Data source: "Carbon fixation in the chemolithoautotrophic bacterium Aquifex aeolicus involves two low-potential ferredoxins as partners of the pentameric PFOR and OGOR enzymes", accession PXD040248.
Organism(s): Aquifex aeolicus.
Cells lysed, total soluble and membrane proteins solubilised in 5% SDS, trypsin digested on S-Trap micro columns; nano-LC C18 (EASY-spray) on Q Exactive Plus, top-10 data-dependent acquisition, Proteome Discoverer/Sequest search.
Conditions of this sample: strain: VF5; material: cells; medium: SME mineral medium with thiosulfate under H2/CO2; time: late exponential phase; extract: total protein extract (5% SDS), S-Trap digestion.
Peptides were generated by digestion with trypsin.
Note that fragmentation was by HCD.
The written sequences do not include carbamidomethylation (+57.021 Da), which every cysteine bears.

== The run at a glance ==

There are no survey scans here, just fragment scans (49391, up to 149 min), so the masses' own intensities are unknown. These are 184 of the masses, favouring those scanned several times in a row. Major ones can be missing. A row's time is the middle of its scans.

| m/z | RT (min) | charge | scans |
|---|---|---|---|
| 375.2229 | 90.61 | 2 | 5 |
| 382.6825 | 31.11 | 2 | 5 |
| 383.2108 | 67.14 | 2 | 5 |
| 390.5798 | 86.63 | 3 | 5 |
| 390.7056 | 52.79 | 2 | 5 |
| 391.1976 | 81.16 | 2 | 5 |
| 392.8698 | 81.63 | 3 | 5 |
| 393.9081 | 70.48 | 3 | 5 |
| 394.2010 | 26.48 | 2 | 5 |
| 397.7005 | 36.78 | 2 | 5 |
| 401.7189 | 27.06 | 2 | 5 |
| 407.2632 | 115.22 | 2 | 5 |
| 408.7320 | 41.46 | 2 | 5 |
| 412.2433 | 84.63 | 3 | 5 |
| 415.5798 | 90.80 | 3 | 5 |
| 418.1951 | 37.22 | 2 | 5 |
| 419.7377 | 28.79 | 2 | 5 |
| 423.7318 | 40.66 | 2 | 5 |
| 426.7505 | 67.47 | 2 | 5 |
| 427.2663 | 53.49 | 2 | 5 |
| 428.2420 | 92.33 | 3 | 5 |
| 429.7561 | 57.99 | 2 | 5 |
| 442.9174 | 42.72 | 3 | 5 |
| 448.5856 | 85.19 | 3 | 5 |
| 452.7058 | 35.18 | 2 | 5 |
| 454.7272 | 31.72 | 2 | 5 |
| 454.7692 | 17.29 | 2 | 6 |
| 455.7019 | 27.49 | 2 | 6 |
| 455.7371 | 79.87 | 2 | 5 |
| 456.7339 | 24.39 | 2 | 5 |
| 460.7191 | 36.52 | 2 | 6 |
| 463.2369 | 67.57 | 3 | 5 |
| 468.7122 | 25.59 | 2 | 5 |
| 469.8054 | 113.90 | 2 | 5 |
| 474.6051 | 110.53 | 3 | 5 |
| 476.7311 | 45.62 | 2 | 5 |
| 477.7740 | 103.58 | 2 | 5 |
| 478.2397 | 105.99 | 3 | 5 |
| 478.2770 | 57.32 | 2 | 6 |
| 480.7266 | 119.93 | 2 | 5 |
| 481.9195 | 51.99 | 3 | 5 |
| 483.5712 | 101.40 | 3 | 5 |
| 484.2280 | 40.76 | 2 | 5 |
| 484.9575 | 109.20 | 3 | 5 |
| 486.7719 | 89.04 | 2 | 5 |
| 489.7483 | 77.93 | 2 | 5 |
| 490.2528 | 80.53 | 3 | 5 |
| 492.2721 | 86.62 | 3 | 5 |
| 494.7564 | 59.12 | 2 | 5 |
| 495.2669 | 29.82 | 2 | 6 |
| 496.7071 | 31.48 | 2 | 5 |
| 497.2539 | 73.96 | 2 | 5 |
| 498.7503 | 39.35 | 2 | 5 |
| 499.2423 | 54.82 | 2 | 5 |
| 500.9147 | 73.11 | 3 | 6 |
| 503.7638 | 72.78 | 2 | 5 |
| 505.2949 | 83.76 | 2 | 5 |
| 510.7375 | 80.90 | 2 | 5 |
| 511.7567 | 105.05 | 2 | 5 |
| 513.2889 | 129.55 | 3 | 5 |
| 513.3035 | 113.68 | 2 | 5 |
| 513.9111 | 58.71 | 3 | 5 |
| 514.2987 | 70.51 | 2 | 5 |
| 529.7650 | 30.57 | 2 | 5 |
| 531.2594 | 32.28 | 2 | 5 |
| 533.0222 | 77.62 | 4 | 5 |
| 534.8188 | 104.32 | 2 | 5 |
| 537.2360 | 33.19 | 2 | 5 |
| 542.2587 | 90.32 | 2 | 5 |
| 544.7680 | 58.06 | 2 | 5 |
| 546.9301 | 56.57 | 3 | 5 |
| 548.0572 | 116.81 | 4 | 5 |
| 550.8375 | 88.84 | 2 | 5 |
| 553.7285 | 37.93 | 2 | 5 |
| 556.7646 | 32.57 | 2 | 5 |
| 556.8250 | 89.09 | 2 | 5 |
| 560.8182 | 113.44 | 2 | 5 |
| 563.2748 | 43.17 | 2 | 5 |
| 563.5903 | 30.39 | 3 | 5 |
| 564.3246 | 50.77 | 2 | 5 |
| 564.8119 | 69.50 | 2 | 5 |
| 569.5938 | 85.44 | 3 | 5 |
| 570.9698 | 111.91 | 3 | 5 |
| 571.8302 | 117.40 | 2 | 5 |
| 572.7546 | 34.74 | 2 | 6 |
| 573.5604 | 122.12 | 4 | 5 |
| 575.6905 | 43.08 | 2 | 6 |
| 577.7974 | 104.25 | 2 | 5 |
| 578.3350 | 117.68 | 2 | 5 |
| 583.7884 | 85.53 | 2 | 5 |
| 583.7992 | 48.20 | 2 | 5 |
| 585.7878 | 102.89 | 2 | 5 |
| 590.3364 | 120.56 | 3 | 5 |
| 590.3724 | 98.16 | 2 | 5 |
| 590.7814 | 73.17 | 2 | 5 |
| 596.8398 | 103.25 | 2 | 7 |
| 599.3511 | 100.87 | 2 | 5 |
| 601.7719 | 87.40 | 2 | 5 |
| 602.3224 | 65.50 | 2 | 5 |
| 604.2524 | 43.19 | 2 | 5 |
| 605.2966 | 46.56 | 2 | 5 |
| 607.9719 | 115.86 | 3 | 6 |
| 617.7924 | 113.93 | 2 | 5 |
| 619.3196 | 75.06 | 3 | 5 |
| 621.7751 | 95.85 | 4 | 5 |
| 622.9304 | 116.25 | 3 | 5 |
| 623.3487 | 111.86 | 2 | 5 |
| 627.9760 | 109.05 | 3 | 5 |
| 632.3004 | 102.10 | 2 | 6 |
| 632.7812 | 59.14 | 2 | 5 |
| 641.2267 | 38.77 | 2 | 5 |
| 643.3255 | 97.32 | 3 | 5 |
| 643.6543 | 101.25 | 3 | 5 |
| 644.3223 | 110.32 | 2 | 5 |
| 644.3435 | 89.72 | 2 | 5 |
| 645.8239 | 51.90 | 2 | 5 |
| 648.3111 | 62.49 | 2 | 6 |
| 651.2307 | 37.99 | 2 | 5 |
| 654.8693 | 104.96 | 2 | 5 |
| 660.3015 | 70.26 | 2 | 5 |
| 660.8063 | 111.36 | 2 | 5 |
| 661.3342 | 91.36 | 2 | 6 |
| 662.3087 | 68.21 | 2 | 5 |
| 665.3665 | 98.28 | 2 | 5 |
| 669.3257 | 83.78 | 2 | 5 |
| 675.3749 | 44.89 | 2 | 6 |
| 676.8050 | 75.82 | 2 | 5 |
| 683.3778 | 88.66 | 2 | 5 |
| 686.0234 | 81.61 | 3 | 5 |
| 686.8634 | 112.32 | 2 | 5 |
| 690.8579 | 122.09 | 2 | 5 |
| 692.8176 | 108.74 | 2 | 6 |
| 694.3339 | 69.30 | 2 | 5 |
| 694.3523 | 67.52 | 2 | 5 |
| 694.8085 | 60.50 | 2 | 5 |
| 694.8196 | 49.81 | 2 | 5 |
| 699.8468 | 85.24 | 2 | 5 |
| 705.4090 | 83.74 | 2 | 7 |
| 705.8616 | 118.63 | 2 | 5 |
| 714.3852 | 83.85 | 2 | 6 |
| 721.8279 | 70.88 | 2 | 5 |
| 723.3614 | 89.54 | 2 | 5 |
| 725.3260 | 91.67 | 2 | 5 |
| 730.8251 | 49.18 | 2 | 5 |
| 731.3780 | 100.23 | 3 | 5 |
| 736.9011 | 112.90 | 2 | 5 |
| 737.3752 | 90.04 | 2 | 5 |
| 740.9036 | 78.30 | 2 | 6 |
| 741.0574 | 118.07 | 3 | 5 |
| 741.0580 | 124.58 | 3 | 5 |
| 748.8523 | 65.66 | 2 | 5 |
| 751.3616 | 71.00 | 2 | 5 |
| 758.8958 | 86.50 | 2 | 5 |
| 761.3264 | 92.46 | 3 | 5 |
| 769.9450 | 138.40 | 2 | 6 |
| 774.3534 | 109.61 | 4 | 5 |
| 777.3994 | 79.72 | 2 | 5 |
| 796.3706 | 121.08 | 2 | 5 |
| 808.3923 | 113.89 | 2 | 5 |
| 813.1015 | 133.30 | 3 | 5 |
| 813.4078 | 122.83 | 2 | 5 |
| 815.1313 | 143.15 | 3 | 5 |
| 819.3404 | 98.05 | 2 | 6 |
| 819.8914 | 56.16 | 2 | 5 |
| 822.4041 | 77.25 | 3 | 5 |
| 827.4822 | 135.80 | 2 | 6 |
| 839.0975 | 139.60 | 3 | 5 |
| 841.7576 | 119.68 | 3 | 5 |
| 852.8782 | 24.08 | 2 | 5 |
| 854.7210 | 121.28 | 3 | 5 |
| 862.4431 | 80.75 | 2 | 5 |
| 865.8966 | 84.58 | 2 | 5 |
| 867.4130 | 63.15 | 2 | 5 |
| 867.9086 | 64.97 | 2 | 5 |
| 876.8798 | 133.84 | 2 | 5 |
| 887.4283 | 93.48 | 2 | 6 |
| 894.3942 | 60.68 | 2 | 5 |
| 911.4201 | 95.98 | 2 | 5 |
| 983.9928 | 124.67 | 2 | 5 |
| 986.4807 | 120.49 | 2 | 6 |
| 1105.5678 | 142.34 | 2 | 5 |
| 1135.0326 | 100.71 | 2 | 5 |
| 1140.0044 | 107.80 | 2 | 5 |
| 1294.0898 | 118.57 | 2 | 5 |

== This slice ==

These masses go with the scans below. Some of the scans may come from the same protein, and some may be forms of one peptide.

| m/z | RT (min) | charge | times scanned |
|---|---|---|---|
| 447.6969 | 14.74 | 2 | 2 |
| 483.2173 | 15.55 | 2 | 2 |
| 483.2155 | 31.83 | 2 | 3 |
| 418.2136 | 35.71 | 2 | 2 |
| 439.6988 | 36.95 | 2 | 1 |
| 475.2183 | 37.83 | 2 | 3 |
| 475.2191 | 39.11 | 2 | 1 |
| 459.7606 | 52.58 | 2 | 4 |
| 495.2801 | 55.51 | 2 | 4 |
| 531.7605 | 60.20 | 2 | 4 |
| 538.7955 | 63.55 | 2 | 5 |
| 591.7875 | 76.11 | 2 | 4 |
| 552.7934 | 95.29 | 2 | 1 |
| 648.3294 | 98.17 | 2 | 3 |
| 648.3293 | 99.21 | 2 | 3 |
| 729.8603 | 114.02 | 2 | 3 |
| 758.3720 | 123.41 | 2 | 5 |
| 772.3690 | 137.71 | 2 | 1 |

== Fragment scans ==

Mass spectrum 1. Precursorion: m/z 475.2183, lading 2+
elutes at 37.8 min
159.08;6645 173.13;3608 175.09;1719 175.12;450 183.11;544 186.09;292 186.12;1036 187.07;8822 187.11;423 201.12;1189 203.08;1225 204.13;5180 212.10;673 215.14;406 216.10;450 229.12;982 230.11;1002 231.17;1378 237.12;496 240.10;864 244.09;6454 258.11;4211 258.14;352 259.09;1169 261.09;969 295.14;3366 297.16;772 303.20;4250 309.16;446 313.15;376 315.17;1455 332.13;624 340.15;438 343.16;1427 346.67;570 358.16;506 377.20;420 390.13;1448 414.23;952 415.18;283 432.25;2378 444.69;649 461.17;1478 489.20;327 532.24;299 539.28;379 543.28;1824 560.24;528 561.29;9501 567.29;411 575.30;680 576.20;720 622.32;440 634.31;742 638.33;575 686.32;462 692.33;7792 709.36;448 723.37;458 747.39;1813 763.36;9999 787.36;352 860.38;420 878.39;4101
Assigned peaks:
m/z 204.13: y2
m/z 303.20: y3
m/z 432.25: y4
m/z 561.29: y5
m/z 692.33: y6
m/z 346.67: y6²⁺
m/z 763.36: y7
m/z 878.39: y8
m/z 187.07: b2
m/z 258.11: b3
m/z 186.12: y2-H2O
m/z 187.11: y2-NH3
m/z 414.23: y4-H2O
m/z 543.28: y5-H2O
m/z 860.38: y8-H2O
m/z 240.10: b3-H2O
m/z 159.08: a2
m/z 230.11: a3
m/z 175.09: internal AM-CO
m/z 201.12: internal EV-CO
m/z 203.08: internal AM
m/z 229.12: internal EV
m/z 259.09: internal EE
m/z 261.09: internal ME
m/z 332.13: internal AME
m/z 340.15: internal EEV-H2O
m/z 358.16: internal EEV
m/z 390.13: internal MEE
m/z 415.18: internal EEVG
m/z 461.17: internal AMEE
m/z 489.20: internal MEEV
Best hit: ADAMEEVGK [99%]
Source protein: Chaperonin GroEL (groEL, O67943)

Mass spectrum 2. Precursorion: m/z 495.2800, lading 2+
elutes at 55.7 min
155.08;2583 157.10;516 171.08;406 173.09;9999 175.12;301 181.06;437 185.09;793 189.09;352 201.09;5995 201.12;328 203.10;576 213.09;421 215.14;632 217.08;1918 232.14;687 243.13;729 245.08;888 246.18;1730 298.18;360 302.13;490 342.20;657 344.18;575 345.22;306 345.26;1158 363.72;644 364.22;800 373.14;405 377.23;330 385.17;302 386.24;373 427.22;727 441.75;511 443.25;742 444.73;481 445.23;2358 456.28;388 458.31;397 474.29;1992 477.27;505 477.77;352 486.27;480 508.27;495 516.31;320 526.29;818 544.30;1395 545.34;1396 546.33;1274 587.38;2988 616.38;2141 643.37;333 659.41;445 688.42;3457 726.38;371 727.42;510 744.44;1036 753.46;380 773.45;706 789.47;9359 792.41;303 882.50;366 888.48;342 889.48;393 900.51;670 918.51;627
Assigned peaks:
m/z 246.18: y2
m/z 474.29: y4
m/z 587.38: y5
m/z 688.42: y6
m/z 789.47: y7
m/z 918.51: y8
m/z 201.09: b2
m/z 302.13: b3
m/z 456.28: y4-H2O
m/z 386.24: y7-H2O²⁺
m/z 900.51: y8-H2O
m/z 385.17: b4-H2O
m/z 173.09: a2
m/z 486.27: p-H2O²⁺
m/z 185.09: internal TT-H2O
m/z 203.10: internal TT
m/z 215.14: internal TL
m/z 243.13: internal LE
m/z 342.20: internal LEV
m/z 344.18: internal TLE
m/z 443.25: internal TLEV
m/z 445.23: internal ETTL
Best hit: AETTLEVVK [99%]
Source protein: Chaperonin GroEL (groEL, O67943)

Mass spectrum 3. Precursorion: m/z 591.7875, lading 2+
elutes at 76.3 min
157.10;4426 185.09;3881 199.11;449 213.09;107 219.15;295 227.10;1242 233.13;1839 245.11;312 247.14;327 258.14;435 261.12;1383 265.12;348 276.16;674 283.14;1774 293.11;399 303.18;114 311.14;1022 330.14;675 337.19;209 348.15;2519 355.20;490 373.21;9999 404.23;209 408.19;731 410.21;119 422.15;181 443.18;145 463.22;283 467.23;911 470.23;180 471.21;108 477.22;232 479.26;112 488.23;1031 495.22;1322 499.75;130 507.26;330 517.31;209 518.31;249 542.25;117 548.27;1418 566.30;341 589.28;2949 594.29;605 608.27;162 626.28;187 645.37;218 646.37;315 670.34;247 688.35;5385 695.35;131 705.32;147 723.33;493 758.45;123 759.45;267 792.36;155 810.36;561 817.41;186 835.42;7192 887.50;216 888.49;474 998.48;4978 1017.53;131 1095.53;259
Assigned peaks:
m/z 276.16: y2
m/z 373.21: y3
m/z 488.23: y4
m/z 589.28: y5
m/z 688.35: y6
m/z 835.42: y7
m/z 998.48: y8
m/z 499.75: y8²⁺
m/z 1095.53: y9
m/z 548.27: y9²⁺
m/z 185.09: b2
m/z 348.15: b3
m/z 495.22: b4
m/z 594.29: b5
m/z 695.35: b6
m/z 810.36: b7
m/z 258.14: y2-H2O
m/z 355.20: y3-H2O
m/z 470.23: y4-H2O
m/z 670.34: y6-H2O
m/z 817.41: y7-H2O
m/z 330.14: b3-H2O
m/z 477.22: b4-H2O
m/z 792.36: b7-H2O
m/z 157.10: a2
m/z 467.23: a4
m/z 566.30: a5
m/z 199.11: internal PE-CO
m/z 213.09: internal DP
m/z 219.15: internal FV-CO
m/z 227.10: internal PE
m/z 233.13: internal PY-CO
m/z 247.14: internal FV
m/z 261.12: internal PY
m/z 283.14: internal YF-CO
m/z 311.14: internal YF
m/z 408.19: internal PYF
m/z 410.21: internal YFV
m/z 443.18: internal TDPE
m/z 463.22: internal FVTD
m/z 507.26: internal PYFV
m/z 723.33: internal PYFVTD
Best hit: SPYFVTDPEK [99%]
Source protein: Chaperonin GroEL (groEL, O67943)

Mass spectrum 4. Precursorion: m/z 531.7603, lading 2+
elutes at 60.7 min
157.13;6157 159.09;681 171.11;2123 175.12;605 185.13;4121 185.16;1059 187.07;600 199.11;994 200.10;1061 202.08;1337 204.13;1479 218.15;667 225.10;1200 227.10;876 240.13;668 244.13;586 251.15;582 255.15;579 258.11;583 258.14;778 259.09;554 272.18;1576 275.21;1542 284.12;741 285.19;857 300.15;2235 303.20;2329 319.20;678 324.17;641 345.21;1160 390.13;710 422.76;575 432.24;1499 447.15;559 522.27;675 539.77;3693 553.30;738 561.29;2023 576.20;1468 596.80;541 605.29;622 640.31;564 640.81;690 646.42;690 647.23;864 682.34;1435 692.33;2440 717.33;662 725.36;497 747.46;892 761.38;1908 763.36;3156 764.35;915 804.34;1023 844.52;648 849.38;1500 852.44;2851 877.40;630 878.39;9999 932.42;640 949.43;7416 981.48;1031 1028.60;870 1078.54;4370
Against scan 1, the neutral mass is about 113.08 Da heavier. The peaks in common include that scan's y2, y3, y4, y5, y6, y7 and y8. Moved by the same mass: that scan's b2 to 300.15 (b3 here).
Assigned peaks:
m/z 204.13: y2
m/z 303.20: y3
m/z 432.24: y4
m/z 561.29: y5
m/z 692.33: y6
m/z 763.36: y7
m/z 878.39: y8
m/z 949.43: y9
m/z 185.13: b2
m/z 300.15: b3
m/z 285.19: y3-H2O
m/z 157.13: a2
m/z 187.07: internal AD
m/z 258.11: internal ADA
m/z 259.09: internal EE
m/z 390.13: internal MEE
m/z 447.15: internal DAME
Best hit: IADAMEEVGK [99%]
Source protein: Chaperonin GroEL (groEL, O67943)

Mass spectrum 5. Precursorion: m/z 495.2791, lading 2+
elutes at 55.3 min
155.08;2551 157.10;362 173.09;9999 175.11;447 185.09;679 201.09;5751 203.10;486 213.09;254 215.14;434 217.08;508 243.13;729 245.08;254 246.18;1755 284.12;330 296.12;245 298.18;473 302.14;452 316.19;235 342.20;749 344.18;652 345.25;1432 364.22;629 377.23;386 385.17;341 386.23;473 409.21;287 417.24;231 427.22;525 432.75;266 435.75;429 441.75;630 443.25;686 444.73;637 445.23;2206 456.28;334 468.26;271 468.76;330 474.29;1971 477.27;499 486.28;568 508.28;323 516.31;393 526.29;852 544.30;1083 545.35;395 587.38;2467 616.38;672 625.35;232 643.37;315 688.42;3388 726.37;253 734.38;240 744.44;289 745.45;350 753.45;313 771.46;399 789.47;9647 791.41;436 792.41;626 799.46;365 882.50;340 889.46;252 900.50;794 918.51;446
The same precursor as scan 2 and at about the same time. The peaks in common include scan 2's b2, b3, y2, y4, y5, y6, y7 and y8.
Assigned peaks:
m/z 246.18: y2
m/z 345.25: y3
m/z 474.29: y4
m/z 587.38: y5
m/z 688.42: y6
m/z 789.47: y7
m/z 918.51: y8
m/z 201.09: b2
m/z 302.14: b3
m/z 456.28: y4-H2O
m/z 771.46: y7-H2O
m/z 386.23: y7-H2O²⁺
m/z 900.50: y8-H2O
m/z 284.12: b3-H2O
m/z 385.17: b4-H2O
m/z 173.09: a2
m/z 486.28: p-H2O²⁺
m/z 175.11: internal TT-CO
m/z 185.09: internal TT-H2O
m/z 203.10: internal TT
m/z 215.14: internal TL
m/z 243.13: internal LE
m/z 298.18: internal TTL-H2O
m/z 316.19: internal TTL
m/z 342.20: internal LEV
m/z 344.18: internal TLE
m/z 445.23: internal ETTL
Best hit: AETTLEVVK [99%]
Source protein: Chaperonin GroEL (groEL, O67943)

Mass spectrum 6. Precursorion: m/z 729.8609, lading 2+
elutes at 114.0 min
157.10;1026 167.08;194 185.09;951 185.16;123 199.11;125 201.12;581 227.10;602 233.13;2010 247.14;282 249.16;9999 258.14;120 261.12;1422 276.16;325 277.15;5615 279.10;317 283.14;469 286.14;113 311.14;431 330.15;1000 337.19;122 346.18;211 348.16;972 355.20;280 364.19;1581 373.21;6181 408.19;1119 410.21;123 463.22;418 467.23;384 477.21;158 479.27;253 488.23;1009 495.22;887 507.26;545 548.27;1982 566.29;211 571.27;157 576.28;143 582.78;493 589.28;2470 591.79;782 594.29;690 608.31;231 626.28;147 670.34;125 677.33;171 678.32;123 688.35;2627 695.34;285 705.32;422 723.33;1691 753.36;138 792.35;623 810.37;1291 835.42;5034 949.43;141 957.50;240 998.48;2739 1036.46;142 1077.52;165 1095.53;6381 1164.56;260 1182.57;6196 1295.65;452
Against scan 3, this peptide measures about 276.15 Da heavier. Shared peaks include that scan's y3, y4, y5, y6, y7, y8, y9 and y9²⁺.
Assigned peaks:
m/z 276.16: y2
m/z 373.21: y3
m/z 488.23: y4
m/z 589.28: y5
m/z 688.35: y6
m/z 835.42: y7
m/z 998.48: y8
m/z 1095.53: y9
m/z 548.27: y9²⁺
m/z 1182.57: y10
m/z 591.79: y10²⁺
m/z 1295.65: y11
m/z 277.15: b2
m/z 364.19: b3
m/z 258.14: y2-H2O
m/z 355.20: y3-H2O
m/z 571.27: y5-H2O
m/z 670.34: y6-H2O
m/z 1077.52: y9-H2O
m/z 1164.56: y10-H2O
m/z 582.78: y10-H2O²⁺
m/z 346.18: b3-H2O
m/z 753.36: b6-H2O
m/z 249.16: a2
m/z 157.10: internal SP-CO
m/z 167.08: internal SP-H2O
m/z 185.09: internal SP
m/z 199.11: internal PE-CO
m/z 201.12: internal LS
m/z 227.10: internal PE
m/z 233.13: internal PY-CO
m/z 247.14: internal FV
m/z 261.12: internal PY
m/z 283.14: internal YF-CO
m/z 311.14: internal YF
m/z 330.15: internal SPY-H2O
m/z 348.16: internal SPY
m/z 408.19: internal PYF
m/z 410.21: internal YFV
m/z 463.22: internal FVTD
m/z 495.22: internal SPYF
m/z 507.26: internal PYFV
m/z 608.31: internal PYFVT
m/z 723.33: internal PYFVTD
Best hit: YLSPYFVTDPEK [99%]
Source protein: Chaperonin GroEL (groEL, O67943)

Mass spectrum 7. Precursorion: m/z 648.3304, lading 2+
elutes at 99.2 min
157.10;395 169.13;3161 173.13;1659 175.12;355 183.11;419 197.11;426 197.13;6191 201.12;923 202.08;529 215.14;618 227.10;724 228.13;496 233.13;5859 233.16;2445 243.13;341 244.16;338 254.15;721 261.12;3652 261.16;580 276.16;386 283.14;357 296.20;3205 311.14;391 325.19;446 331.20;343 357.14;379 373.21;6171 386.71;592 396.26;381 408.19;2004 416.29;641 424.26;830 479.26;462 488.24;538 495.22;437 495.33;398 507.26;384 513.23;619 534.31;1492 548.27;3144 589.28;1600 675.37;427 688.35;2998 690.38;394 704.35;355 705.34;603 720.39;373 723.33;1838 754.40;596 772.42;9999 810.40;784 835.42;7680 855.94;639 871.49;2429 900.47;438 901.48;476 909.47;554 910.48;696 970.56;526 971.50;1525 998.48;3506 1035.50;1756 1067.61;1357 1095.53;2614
Compared with scan 3, this peptide measures about 113.09 Da heavier. The peaks in common include that scan's y3, y4, y5, y6, y7, y8, y9 and y9²⁺.
Assigned peaks:
m/z 276.16: y2
m/z 373.21: y3
m/z 488.24: y4
m/z 589.28: y5
m/z 688.35: y6
m/z 835.42: y7
m/z 998.48: y8
m/z 1095.53: y9
m/z 548.27: y9²⁺
m/z 201.12: b2
m/z 183.11: b2-H2O
m/z 173.13: a2
m/z 408.19: internal PYF
m/z 507.26: internal PYFV
m/z 723.33: internal PYFVTD
Best hit: LSPYFVTDPEK [99%]
Source protein: Chaperonin GroEL (groEL, O67943)

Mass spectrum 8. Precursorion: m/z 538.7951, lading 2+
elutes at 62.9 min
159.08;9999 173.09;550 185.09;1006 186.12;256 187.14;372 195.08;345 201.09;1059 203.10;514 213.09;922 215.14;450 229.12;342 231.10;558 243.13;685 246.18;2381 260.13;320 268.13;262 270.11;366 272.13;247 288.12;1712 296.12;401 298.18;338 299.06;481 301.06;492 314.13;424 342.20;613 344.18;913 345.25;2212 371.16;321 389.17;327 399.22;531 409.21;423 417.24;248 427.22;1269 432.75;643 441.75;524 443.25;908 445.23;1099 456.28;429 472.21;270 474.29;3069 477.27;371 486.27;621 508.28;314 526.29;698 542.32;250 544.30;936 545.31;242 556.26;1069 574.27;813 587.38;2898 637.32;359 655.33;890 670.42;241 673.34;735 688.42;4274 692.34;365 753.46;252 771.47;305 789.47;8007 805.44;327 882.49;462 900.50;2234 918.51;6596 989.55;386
Against scan 2, the neutral mass is about 87.03 Da heavier. Shared peaks include scan 2's y2, y4, y5, y6, y7 and y8. Moved by the same mass: that scan's b2 to 288.12 (b3 here), b3 to 389.17 (b4 here).
Assigned peaks:
m/z 246.18: y2
m/z 345.25: y3
m/z 474.29: y4
m/z 587.38: y5
m/z 688.42: y6
m/z 789.47: y7
m/z 918.51: y8
m/z 989.55: y9
m/z 159.08: b2
m/z 288.12: b3
m/z 389.17: b4
m/z 456.28: y4-H2O
m/z 900.50: y8-H2O
m/z 486.27: y9-H2O²⁺
m/z 270.11: b3-H2O
m/z 371.16: b4-H2O
m/z 260.13: a3
m/z 173.09: internal AE-CO
m/z 185.09: internal TT-H2O
m/z 187.14: internal TL-CO
m/z 201.09: internal AE
m/z 203.10: internal TT
m/z 213.09: internal ET-H2O
m/z 215.14: internal TL
m/z 229.12: internal EV
m/z 231.10: internal ET
m/z 243.13: internal LE
m/z 342.20: internal LEV
m/z 344.18: internal TLE
m/z 443.25: internal TLEV
m/z 445.23: internal ETTL
Best hit: SAETTLEVVK [99%]
Source protein: Chaperonin GroEL (groEL, O67943)

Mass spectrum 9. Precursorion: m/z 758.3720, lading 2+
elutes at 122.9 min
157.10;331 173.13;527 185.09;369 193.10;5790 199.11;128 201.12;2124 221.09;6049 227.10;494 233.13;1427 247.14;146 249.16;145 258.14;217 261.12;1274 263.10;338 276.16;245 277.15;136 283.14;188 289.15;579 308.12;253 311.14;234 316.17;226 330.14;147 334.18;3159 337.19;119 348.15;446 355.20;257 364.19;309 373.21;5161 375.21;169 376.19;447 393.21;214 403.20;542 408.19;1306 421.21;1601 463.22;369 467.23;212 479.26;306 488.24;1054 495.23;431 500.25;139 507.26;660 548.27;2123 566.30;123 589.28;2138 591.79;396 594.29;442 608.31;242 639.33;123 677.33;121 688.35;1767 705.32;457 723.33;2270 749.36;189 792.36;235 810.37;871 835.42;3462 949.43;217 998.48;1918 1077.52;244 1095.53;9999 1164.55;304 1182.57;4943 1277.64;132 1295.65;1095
Compared with scan 6, the neutral mass is about 57.02 Da heavier. The peaks in common include that scan's y6, y7, y8, y9, y9²⁺, y10, y10²⁺ and y11. Moved by the same mass: scan 6's b2 to 334.18 (b3 here), b3 to 421.21 (b4 here).
Assigned peaks:
m/z 276.16: y2
m/z 373.21: y3
m/z 488.24: y4
m/z 589.28: y5
m/z 688.35: y6
m/z 835.42: y7
m/z 998.48: y8
m/z 1095.53: y9
m/z 548.27: y9²⁺
m/z 1182.57: y10
m/z 591.79: y10²⁺
m/z 1295.65: y11
m/z 221.09: b2
m/z 334.18: b3
m/z 421.21: b4
m/z 258.14: y2-H2O
m/z 355.20: y3-H2O
m/z 1077.52: y9-H2O
m/z 1164.55: y10-H2O
m/z 1277.64: y11-H2O
m/z 639.33: y11-H2O²⁺
m/z 316.17: b3-H2O
m/z 403.20: b4-H2O
m/z 500.25: b5-H2O
m/z 193.10: a2
m/z 393.21: a4
m/z 749.36: p-H2O²⁺
m/z 157.10: internal SP-CO
m/z 173.13: internal LS-CO
m/z 185.09: internal SP
m/z 199.11: internal PE-CO
m/z 201.12: internal LS
m/z 227.10: internal PE
m/z 233.13: internal PY-CO
m/z 247.14: internal FV
m/z 249.16: internal YL-CO
m/z 261.12: internal PY
m/z 277.15: internal YL
m/z 283.14: internal YF-CO
m/z 311.14: internal YF
m/z 330.14: internal SPY-H2O
m/z 348.15: internal SPY
m/z 364.19: internal YLS
m/z 408.19: internal PYF
m/z 463.22: internal FVTD
m/z 495.23: internal SPYF
m/z 507.26: internal PYFV
m/z 608.31: internal PYFVT
m/z 723.33: internal PYFVTD
Best hit: GYLSPYFVTDPEK [99%]
Source protein: Chaperonin GroEL (groEL, O67943)

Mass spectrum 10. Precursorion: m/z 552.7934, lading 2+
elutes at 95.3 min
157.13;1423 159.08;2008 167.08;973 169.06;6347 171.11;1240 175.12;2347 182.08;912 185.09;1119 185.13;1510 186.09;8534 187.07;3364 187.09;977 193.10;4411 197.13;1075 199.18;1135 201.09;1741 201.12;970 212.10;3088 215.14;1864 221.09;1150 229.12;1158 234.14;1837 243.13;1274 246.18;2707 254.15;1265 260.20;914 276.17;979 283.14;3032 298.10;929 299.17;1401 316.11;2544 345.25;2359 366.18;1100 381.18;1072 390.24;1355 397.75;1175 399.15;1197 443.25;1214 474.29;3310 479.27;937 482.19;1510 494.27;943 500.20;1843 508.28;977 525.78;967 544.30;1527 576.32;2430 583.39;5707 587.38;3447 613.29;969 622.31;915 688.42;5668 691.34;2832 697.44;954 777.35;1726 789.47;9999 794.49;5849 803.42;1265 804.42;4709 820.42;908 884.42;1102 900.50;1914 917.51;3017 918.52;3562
Relative to scan 8, the neutral mass is about 28.00 Da heavier. The peaks in common include that scan's y2, y3, y4, y5, y6, y7 and y8. Shifted by that mass: scan 8's b2 to 187.07, b3 to 316.11.
Assigned peaks:
m/z 246.18: y2
m/z 345.25: y3
m/z 474.29: y4
m/z 587.38: y5
m/z 688.42: y6
m/z 789.47: y7
m/z 918.52: y8
m/z 187.07: b2
m/z 316.11: b3
m/z 900.50: y8-H2O
m/z 169.06: b2-H2O
m/z 298.10: b3-H2O
m/z 399.15: b4-H2O
m/z 500.20: b5-H2O
m/z 613.29: b6-H2O
m/z 159.08: a2
m/z 443.25: internal TLEV
Best hit: (+27.99)-SAETTLEVVK [85%]
Source protein: Chaperonin GroEL (groEL, O67943)

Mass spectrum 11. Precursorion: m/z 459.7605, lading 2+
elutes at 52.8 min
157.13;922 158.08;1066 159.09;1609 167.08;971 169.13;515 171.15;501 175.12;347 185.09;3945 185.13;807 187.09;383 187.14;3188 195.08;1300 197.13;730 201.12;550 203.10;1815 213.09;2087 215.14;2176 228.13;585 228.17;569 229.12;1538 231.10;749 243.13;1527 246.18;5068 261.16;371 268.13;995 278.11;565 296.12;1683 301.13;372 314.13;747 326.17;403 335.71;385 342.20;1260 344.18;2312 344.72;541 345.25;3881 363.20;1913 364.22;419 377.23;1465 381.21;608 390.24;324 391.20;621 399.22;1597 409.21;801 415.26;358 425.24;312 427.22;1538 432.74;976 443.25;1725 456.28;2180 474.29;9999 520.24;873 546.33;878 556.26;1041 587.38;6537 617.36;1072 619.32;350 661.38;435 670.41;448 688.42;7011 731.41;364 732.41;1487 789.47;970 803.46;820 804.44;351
Relative to scan 5, this peptide measures about 71.04 Da lighter. Shared peaks include that scan's y2, y3, y4, y5, y6 and y7. Moved by the same mass: that scan's b3 to 231.10 (b2 here).
Assigned peaks:
m/z 246.18: y2
m/z 345.25: y3
m/z 474.29: y4
m/z 587.38: y5
m/z 688.42: y6
m/z 344.72: y6²⁺
m/z 789.47: y7
m/z 231.10: b2
m/z 228.17: y2-H2O
m/z 456.28: y4-H2O
m/z 670.41: y6-H2O
m/z 335.71: y6-H2O²⁺
m/z 213.09: b2-H2O
m/z 314.13: b3-H2O
m/z 427.22: b4-H2O
m/z 556.26: b5-H2O
m/z 203.10: a2
m/z 187.14: internal TL-CO
m/z 197.13: internal TL-H2O
m/z 201.12: internal EV-CO
m/z 215.14: internal TL
m/z 229.12: internal EV
m/z 243.13: internal LE
m/z 326.17: internal TLE-H2O
m/z 342.20: internal LEV
m/z 344.18: internal TLE
m/z 443.25: internal TLEV
Best hit: ETTLEVVK [99%]
Source protein: Chaperonin GroEL (groEL, O67943)

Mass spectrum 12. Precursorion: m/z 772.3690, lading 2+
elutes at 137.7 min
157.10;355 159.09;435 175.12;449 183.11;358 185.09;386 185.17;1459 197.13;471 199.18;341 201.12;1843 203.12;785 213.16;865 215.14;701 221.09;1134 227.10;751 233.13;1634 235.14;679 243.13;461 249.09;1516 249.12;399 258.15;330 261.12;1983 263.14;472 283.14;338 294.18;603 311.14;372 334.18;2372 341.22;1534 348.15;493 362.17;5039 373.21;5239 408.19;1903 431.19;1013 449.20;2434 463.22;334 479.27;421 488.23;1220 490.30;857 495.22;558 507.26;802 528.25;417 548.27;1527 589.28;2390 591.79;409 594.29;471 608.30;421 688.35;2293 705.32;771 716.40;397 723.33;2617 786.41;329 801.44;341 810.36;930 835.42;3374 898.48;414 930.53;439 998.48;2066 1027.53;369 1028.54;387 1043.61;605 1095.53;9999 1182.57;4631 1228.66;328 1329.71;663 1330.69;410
Against scan 9, this peptide measures about 27.99 Da heavier. Recurring here: that scan's y5, y6, y7, y8, y9, y9²⁺, y10 and y10²⁺. Moved by the same mass: scan 9's b2 to 249.09, b3 to 362.17, b4 to 449.20.
Assigned peaks:
m/z 373.21: y3
m/z 488.23: y4
m/z 589.28: y5
m/z 688.35: y6
m/z 835.42: y7
m/z 998.48: y8
m/z 1095.53: y9
m/z 548.27: y9²⁺
m/z 1182.57: y10
m/z 591.79: y10²⁺
m/z 249.09: b2
m/z 362.17: b3
m/z 449.20: b4
m/z 258.15: y2-H2O
m/z 431.19: b4-H2O
m/z 221.09: a2
m/z 334.18: a3
m/z 157.10: internal SP-CO
m/z 183.11: internal LS-H2O
m/z 185.09: internal SP
m/z 201.12: internal LS
m/z 227.10: internal PE
m/z 233.13: internal PY-CO
m/z 261.12: internal PY
m/z 283.14: internal YF-CO
m/z 311.14: internal YF
m/z 348.15: internal SPY
m/z 408.19: internal PYF
m/z 463.22: internal FVTD
m/z 495.22: internal SPYF
m/z 507.26: internal PYFV
m/z 608.30: internal PYFVT
m/z 723.33: internal PYFVTD
Best hit: (+27.99)-GYLSPYFVTDPEK [90%]
Source protein: Chaperonin GroEL (groEL, O67943)

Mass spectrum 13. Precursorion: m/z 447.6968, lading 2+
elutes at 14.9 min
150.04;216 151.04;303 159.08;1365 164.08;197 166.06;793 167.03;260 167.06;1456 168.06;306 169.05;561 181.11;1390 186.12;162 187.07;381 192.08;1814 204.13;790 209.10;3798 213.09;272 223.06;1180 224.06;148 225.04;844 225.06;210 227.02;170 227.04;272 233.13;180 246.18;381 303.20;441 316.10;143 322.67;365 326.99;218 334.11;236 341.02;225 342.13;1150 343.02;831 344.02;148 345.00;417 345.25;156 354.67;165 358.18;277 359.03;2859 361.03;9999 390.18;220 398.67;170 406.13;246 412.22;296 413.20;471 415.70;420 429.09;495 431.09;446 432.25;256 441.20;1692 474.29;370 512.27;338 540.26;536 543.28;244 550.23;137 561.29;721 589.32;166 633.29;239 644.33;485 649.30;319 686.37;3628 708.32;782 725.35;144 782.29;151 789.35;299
Compared with scan 1, the neutral mass is about 55.04 Da lighter. The peaks in common include scan 1's y2, y3, y4 and y5. Shifted by that mass: scan 1's y7 to 708.32 (y6 here).
Assigned peaks:
m/z 204.13: y2
m/z 303.20: y3
m/z 432.25: y4
m/z 561.29: y5
m/z 708.32: y6
m/z 354.67: y6²⁺
m/z 390.18: y7²⁺
m/z 187.07: b2
m/z 334.11: b3
m/z 186.12: y2-H2O
m/z 543.28: y5-H2O
m/z 322.67: y6-CH4SO²⁺
m/z 358.18: y7-CH4SO²⁺
m/z 316.10: b3-H2O
m/z 159.08: a2
m/z 415.70: p-CH4SO²⁺
Best hit: DAM(+15.99)EEVGK [90%]
Source protein: Chaperonin GroEL (groEL, O67943)

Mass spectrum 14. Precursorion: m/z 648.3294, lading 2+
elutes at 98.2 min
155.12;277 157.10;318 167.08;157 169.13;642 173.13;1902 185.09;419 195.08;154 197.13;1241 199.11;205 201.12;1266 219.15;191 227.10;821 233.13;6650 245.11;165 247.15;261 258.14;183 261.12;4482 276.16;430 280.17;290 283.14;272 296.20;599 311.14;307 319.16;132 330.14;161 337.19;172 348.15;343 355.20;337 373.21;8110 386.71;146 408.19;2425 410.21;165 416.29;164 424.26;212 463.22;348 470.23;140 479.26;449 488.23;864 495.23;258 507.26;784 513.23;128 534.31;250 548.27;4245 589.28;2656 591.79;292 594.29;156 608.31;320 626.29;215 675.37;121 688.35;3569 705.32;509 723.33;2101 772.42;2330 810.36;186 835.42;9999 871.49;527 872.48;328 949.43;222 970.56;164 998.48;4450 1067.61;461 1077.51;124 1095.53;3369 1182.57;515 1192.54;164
The same precursor as scan 7. The peaks in common include scan 7's y3, y4, y5, y6, y7, y8, y9 and y9²⁺.
Assigned peaks:
m/z 276.16: y2
m/z 373.21: y3
m/z 488.23: y4
m/z 589.28: y5
m/z 688.35: y6
m/z 835.42: y7
m/z 998.48: y8
m/z 1095.53: y9
m/z 548.27: y9²⁺
m/z 1182.57: y10
m/z 591.79: y10²⁺
m/z 201.12: b2
m/z 608.31: b5
m/z 258.14: y2-H2O
m/z 355.20: y3-H2O
m/z 470.23: y4-H2O
m/z 280.17: b3-H2O
m/z 173.13: a2
m/z 157.10: internal SP-CO
m/z 167.08: internal SP-H2O
m/z 185.09: internal SP
m/z 199.11: internal PE-CO
m/z 219.15: internal FV-CO
m/z 227.10: internal PE
m/z 233.13: internal PY-CO
m/z 247.15: internal FV
m/z 261.12: internal PY
m/z 283.14: internal YF-CO
m/z 311.14: internal YF
m/z 330.14: internal SPY-H2O
m/z 348.15: internal SPY
m/z 408.19: internal PYF
m/z 410.21: internal YFV
m/z 463.22: internal FVTD
m/z 495.23: internal SPYF
m/z 507.26: internal PYFV
m/z 723.33: internal PYFVTD
Best hit: LSPYFVTDPEK [99%]
Source protein: Chaperonin GroEL (groEL, O67943)

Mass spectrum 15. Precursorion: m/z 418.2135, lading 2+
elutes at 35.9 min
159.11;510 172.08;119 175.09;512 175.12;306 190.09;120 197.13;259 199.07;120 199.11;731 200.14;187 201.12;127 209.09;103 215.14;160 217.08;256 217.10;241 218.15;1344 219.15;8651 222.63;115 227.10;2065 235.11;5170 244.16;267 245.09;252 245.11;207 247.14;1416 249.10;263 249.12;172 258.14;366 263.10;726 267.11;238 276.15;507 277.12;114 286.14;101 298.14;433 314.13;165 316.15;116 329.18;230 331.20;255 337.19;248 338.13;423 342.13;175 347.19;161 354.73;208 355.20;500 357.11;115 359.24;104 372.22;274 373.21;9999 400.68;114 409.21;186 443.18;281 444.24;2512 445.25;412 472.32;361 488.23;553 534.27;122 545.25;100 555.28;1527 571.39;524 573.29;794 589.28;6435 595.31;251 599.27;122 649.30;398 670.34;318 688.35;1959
Compared with scan 3, the neutral mass is about 347.15 Da lighter. Shared peaks include that scan's y2, y3, y4, y5 and y6. Shifted by that mass: scan 3's b5 to 247.14 (b2 here).
Assigned peaks:
m/z 276.15: y2
m/z 373.21: y3
m/z 488.23: y4
m/z 589.28: y5
m/z 688.35: y6
m/z 247.14: b2
m/z 258.14: y2-H2O
m/z 355.20: y3-H2O
m/z 286.14: y5-H2O²⁺
m/z 670.34: y6-H2O
m/z 219.15: a2
m/z 409.21: p-H2O²⁺
m/z 199.07: internal TD-H2O
m/z 199.11: internal PE-CO
m/z 201.12: internal VT
m/z 209.09: internal PE-H2O
m/z 217.08: internal TD
m/z 227.10: internal PE
m/z 298.14: internal VTD-H2O
m/z 314.13: internal TDP
m/z 316.15: internal VTD
m/z 342.13: internal DPE
m/z 443.18: internal TDPE
Best hit: FVTDPEK [99%]
Source protein: Chaperonin GroEL (groEL, O67943)

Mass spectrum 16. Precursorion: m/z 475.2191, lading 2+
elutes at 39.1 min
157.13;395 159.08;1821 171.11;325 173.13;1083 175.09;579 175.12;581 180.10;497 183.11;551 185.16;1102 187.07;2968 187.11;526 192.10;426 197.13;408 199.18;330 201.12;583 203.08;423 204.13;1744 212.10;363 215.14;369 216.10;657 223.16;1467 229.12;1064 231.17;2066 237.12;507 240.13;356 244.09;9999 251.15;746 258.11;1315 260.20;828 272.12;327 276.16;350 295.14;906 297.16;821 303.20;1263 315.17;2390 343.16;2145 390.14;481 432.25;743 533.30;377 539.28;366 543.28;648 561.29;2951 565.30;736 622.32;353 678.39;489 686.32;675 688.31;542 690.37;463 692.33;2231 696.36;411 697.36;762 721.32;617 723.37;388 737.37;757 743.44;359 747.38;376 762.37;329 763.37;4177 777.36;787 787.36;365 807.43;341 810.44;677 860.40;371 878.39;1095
The same precursor as scan 1. The peaks in common include that scan's b3, y2, y3, y4, y5, y6, y7 and y8.
Assigned peaks:
m/z 204.13: y2
m/z 303.20: y3
m/z 432.25: y4
m/z 561.29: y5
m/z 692.33: y6
m/z 763.37: y7
m/z 878.39: y8
m/z 187.07: b2
m/z 258.11: b3
m/z 187.11: y2-NH3
m/z 543.28: y5-H2O
m/z 159.08: a2
m/z 390.14: internal MEE
Best hit: ADAMEEVGK [99%]
Source protein: Chaperonin GroEL (groEL, O67943)

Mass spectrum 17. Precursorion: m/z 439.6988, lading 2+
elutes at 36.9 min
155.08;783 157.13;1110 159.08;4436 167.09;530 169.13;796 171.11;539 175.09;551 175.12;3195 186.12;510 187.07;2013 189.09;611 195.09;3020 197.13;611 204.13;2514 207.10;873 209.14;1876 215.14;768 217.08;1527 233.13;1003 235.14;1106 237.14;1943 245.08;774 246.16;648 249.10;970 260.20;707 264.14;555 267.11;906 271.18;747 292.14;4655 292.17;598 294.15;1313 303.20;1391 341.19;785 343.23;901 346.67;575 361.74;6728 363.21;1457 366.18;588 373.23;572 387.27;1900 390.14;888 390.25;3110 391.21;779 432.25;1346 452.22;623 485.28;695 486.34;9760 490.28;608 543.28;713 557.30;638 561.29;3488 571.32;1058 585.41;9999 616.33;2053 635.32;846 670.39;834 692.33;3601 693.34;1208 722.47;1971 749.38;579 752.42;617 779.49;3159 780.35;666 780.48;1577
Compared with scan 13, this peptide measures about 16.00 Da lighter. Recurring here: that scan's b2, y2, y3, y4 and y5. Shifted by that mass, divided by the ion's charge: scan 13's y6 to 692.33, y6²⁺ to 346.67.
Assigned peaks:
m/z 204.13: y2
m/z 303.20: y3
m/z 432.25: y4
m/z 561.29: y5
m/z 692.33: y6
m/z 346.67: y6²⁺
m/z 187.07: b2
m/z 186.12: y2-H2O
m/z 543.28: y5-H2O
m/z 159.08: a2
Best hit: DAMEEVGK [99%]
Source protein: Chaperonin GroEL (groEL, O67943)

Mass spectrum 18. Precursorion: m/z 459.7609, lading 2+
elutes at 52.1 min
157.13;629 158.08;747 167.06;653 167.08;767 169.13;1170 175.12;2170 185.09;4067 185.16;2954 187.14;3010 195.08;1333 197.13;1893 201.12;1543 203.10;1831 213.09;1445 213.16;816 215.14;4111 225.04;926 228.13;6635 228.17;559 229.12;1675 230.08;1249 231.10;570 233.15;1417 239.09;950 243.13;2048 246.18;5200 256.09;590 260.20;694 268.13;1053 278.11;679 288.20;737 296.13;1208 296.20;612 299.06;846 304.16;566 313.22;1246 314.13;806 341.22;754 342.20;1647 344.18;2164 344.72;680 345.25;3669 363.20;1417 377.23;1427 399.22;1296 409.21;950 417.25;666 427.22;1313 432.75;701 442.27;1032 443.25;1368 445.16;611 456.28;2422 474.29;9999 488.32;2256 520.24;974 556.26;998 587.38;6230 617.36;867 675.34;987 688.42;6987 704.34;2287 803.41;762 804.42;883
Same precursor as scan 11. The peaks in common include that scan's b2, y2, y3, y4, y5, y6 and y6²⁺.
Assigned peaks:
m/z 246.18: y2
m/z 345.25: y3
m/z 474.29: y4
m/z 587.38: y5
m/z 688.42: y6
m/z 344.72: y6²⁺
m/z 231.10: b2
m/z 228.17: y2-H2O
m/z 456.28: y4-H2O
m/z 213.09: b2-H2O
m/z 314.13: b3-H2O
m/z 427.22: b4-H2O
m/z 556.26: b5-H2O
m/z 203.10: a2
m/z 342.20: internal LEV
m/z 344.18: internal TLE
m/z 443.25: internal TLEV
Best hit: ETTLEVVK [99%]
Source protein: Chaperonin GroEL (groEL, O67943)

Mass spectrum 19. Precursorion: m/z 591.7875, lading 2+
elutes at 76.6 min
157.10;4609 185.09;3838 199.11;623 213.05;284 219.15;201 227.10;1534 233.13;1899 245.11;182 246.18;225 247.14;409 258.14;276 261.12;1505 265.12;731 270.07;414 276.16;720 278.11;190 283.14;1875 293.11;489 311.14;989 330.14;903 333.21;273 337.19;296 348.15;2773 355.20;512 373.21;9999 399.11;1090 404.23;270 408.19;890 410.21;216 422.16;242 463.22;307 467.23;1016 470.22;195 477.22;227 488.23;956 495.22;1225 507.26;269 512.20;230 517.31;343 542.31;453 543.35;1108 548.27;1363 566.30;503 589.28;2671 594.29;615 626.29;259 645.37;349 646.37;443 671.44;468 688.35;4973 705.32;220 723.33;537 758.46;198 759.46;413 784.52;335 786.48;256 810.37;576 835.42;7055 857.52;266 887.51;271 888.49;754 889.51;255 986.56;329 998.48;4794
The same precursor as scan 3 and at about the same time. Recurring here: that scan's y2, y3, y4, y5, y6, y7, y8 and y9²⁺.
Assigned peaks:
m/z 276.16: y2
m/z 373.21: y3
m/z 488.23: y4
m/z 589.28: y5
m/z 688.35: y6
m/z 835.42: y7
m/z 998.48: y8
m/z 548.27: y9²⁺
m/z 185.09: b2
m/z 348.15: b3
m/z 495.22: b4
m/z 594.29: b5
m/z 810.37: b7
m/z 258.14: y2-H2O
m/z 355.20: y3-H2O
m/z 470.22: y4-H2O
m/z 330.14: b3-H2O
m/z 477.22: b4-H2O
m/z 157.10: a2
m/z 467.23: a4
m/z 566.30: a5
m/z 199.11: internal PE-CO
m/z 219.15: internal FV-CO
m/z 227.10: internal PE
m/z 233.13: internal PY-CO
m/z 247.14: internal FV
m/z 261.12: internal PY
m/z 283.14: internal YF-CO
m/z 311.14: internal YF
m/z 408.19: internal PYF
m/z 410.21: internal YFV
m/z 463.22: internal FVTD
m/z 507.26: internal PYFV
m/z 723.33: internal PYFVTD
Best hit: SPYFVTDPEK [99%]
Source protein: Chaperonin GroEL (groEL, O67943)

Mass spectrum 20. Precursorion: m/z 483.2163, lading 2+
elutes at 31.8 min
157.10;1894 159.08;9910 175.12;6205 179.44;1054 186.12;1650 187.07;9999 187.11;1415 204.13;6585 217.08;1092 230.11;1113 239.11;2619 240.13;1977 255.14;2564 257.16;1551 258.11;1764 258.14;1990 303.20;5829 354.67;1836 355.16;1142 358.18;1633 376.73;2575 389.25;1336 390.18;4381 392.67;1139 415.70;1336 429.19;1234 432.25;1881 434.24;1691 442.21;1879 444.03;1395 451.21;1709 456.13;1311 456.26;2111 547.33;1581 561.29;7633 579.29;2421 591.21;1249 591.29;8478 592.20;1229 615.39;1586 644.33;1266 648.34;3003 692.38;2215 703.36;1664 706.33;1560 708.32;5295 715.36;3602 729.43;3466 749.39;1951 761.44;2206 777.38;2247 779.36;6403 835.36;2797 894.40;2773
Compared with scan 16, the neutral mass is about 15.99 Da heavier. The peaks in common include that scan's b2, b3, y2, y3, y4 and y5. Shifted by that mass: scan 16's y6 to 708.32, y7 to 779.36, y8 to 894.40.
Assigned peaks:
m/z 204.13: y2
m/z 303.20: y3
m/z 432.25: y4
m/z 561.29: y5
m/z 708.32: y6
m/z 354.67: y6²⁺
m/z 779.36: y7
m/z 390.18: y7²⁺
m/z 894.40: y8
m/z 187.07: b2
m/z 258.11: b3
m/z 186.12: y2-H2O
m/z 187.11: y2-NH3
m/z 715.36: y7-CH4SO
m/z 358.18: y7-CH4SO²⁺
m/z 159.08: a2
m/z 230.11: a3
m/z 157.10: internal VG
Best hit: ADAM(+15.99)EEVGK [99%]
Source protein: Chaperonin GroEL (groEL, O67943)

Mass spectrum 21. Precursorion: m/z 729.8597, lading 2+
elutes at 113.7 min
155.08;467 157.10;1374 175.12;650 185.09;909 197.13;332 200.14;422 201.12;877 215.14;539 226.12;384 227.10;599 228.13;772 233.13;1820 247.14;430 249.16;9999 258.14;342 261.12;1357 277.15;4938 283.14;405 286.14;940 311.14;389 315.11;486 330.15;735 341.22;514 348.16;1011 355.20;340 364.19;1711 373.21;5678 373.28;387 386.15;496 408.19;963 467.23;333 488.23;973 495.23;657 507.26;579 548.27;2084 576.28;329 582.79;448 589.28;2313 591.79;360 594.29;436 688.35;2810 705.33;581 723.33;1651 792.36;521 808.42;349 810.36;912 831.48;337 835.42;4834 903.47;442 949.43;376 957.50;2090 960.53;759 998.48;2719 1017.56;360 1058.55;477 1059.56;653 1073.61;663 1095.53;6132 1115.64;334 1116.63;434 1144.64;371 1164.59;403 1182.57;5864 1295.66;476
The same precursor as scan 6 and at about the same time. Shared peaks include that scan's y6, y7, y8, y9, y9²⁺, y10, y10²⁺ and y11.
Assigned peaks:
m/z 373.21: y3
m/z 488.23: y4
m/z 589.28: y5
m/z 688.35: y6
m/z 835.42: y7
m/z 998.48: y8
m/z 1095.53: y9
m/z 548.27: y9²⁺
m/z 1182.57: y10
m/z 591.79: y10²⁺
m/z 1295.66: y11
m/z 277.15: b2
m/z 364.19: b3
m/z 258.14: y2-H2O
m/z 355.20: y3-H2O
m/z 249.16: a2
m/z 157.10: internal SP-CO
m/z 185.09: internal SP
m/z 201.12: internal LS
m/z 227.10: internal PE
m/z 233.13: internal PY-CO
m/z 247.14: internal FV
m/z 261.12: internal PY
m/z 283.14: internal YF-CO
m/z 311.14: internal YF
m/z 330.15: internal SPY-H2O
m/z 348.16: internal SPY
m/z 408.19: internal PYF
m/z 495.23: internal SPYF
m/z 507.26: internal PYFV
m/z 723.33: internal PYFVTD
Best hit: YLSPYFVTDPEK [99%]
Source protein: Chaperonin GroEL (groEL, O67943)

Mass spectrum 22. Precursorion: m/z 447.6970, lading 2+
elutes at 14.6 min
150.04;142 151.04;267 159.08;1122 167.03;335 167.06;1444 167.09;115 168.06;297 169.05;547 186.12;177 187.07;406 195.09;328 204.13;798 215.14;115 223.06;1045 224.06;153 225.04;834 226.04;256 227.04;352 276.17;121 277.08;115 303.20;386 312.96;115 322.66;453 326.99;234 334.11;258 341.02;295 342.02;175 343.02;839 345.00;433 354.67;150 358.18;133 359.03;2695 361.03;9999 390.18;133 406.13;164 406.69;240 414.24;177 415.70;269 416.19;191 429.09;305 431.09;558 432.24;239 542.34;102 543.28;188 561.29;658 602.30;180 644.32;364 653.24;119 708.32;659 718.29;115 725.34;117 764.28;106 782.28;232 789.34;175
The same precursor as scan 13 and at about the same time. Recurring here: that scan's b3, y2, y3, y4, y5, y6, y6²⁺ and y7²⁺.
Assigned peaks:
m/z 204.13: y2
m/z 303.20: y3
m/z 432.24: y4
m/z 561.29: y5
m/z 708.32: y6
m/z 354.67: y6²⁺
m/z 390.18: y7²⁺
m/z 187.07: b2
m/z 334.11: b3
m/z 186.12: y2-H2O
m/z 414.24: y4-H2O
m/z 543.28: y5-H2O
m/z 644.32: y6-CH4SO
m/z 322.66: y6-CH4SO²⁺
m/z 358.18: y7-CH4SO²⁺
m/z 159.08: a2
m/z 415.70: p-CH4SO²⁺
Best hit: DAM(+15.99)EEVGK [99%]
Source protein: Chaperonin GroEL (groEL, O67943)

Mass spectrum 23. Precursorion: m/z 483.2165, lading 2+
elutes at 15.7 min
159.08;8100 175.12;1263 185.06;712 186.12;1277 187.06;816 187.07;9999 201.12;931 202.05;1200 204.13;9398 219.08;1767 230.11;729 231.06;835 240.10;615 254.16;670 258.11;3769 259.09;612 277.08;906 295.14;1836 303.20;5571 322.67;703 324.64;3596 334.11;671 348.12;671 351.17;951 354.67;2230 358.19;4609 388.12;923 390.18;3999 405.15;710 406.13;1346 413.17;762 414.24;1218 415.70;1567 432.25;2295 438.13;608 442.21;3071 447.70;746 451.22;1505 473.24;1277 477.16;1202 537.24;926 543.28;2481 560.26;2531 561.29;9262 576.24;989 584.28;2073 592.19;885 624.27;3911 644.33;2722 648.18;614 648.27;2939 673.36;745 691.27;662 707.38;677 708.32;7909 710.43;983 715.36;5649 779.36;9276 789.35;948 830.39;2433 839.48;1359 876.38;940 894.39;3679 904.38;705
The same precursor as scan 20, but 16 min earlier. The peaks in common include scan 20's y3, y4, y5, y6, y6²⁺, y7, y7²⁺ and y8.
Assigned peaks:
m/z 204.13: y2
m/z 303.20: y3
m/z 432.25: y4
m/z 561.29: y5
m/z 708.32: y6
m/z 354.67: y6²⁺
m/z 779.36: y7
m/z 390.18: y7²⁺
m/z 894.39: y8
m/z 447.70: y8²⁺
m/z 187.07: b2
m/z 258.11: b3
m/z 405.15: b4
m/z 186.12: y2-H2O
m/z 414.24: y4-H2O
m/z 543.28: y5-H2O
m/z 644.33: y6-CH4SO
m/z 322.67: y6-CH4SO²⁺
m/z 715.36: y7-CH4SO
m/z 358.19: y7-CH4SO²⁺
m/z 830.39: y8-CH4SO
m/z 876.38: y8-H2O
m/z 415.70: y8-CH4SO²⁺
m/z 240.10: b3-H2O
m/z 159.08: a2
m/z 230.11: a3
m/z 451.22: p-CH4SO²⁺
m/z 219.08: internal AM(+15.99)
m/z 259.09: internal EE
m/z 277.08: internal M(+15.99)E
m/z 334.11: internal DAM(+15.99)
m/z 348.12: internal AM(+15.99)E
m/z 388.12: internal M(+15.99)EE-H2O
m/z 406.13: internal M(+15.99)EE
m/z 477.16: internal AM(+15.99)EE
Best hit: ADAM(+15.99)EEVGK [99%]
Source protein: Chaperonin GroEL (groEL, O67943)

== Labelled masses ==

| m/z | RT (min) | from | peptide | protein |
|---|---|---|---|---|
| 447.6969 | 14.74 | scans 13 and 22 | DAM(+15.99)EEVGK | groEL |
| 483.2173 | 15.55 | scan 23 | ADAM(+15.99)EEVGK | groEL |
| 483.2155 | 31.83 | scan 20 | ADAM(+15.99)EEVGK | groEL |
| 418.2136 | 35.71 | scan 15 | FVTDPEK | groEL |
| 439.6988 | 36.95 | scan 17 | DAMEEVGK | groEL |
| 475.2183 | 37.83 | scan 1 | ADAMEEVGK | groEL |
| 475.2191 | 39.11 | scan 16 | ADAMEEVGK | groEL |
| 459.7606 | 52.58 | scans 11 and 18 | ETTLEVVK | groEL |
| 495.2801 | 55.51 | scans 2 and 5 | AETTLEVVK | groEL |
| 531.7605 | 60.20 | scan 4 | IADAMEEVGK | groEL |
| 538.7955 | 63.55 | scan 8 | SAETTLEVVK | groEL |
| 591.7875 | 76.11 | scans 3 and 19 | SPYFVTDPEK | groEL |
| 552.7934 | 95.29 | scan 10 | (+27.99)-SAETTLEVVK | groEL |
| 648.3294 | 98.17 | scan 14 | LSPYFVTDPEK | groEL |
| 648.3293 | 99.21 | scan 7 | LSPYFVTDPEK | groEL |
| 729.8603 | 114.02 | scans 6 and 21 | YLSPYFVTDPEK | groEL |
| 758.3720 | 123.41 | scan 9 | GYLSPYFVTDPEK | groEL |
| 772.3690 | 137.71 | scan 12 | (+27.99)-GYLSPYFVTDPEK | groEL |

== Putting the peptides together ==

- Scans 1, 2, 3, 4, 5, 6, 7, 8, 9, 10, 11, 12, 13, 14, 15, 16, 17, 18, 19, 20, 21, 22 and 23: 11 peptides of Chaperonin GroEL (groEL, O67943). These scans cover residues 162-171, 182-191 and 198-210 of its 545 residues.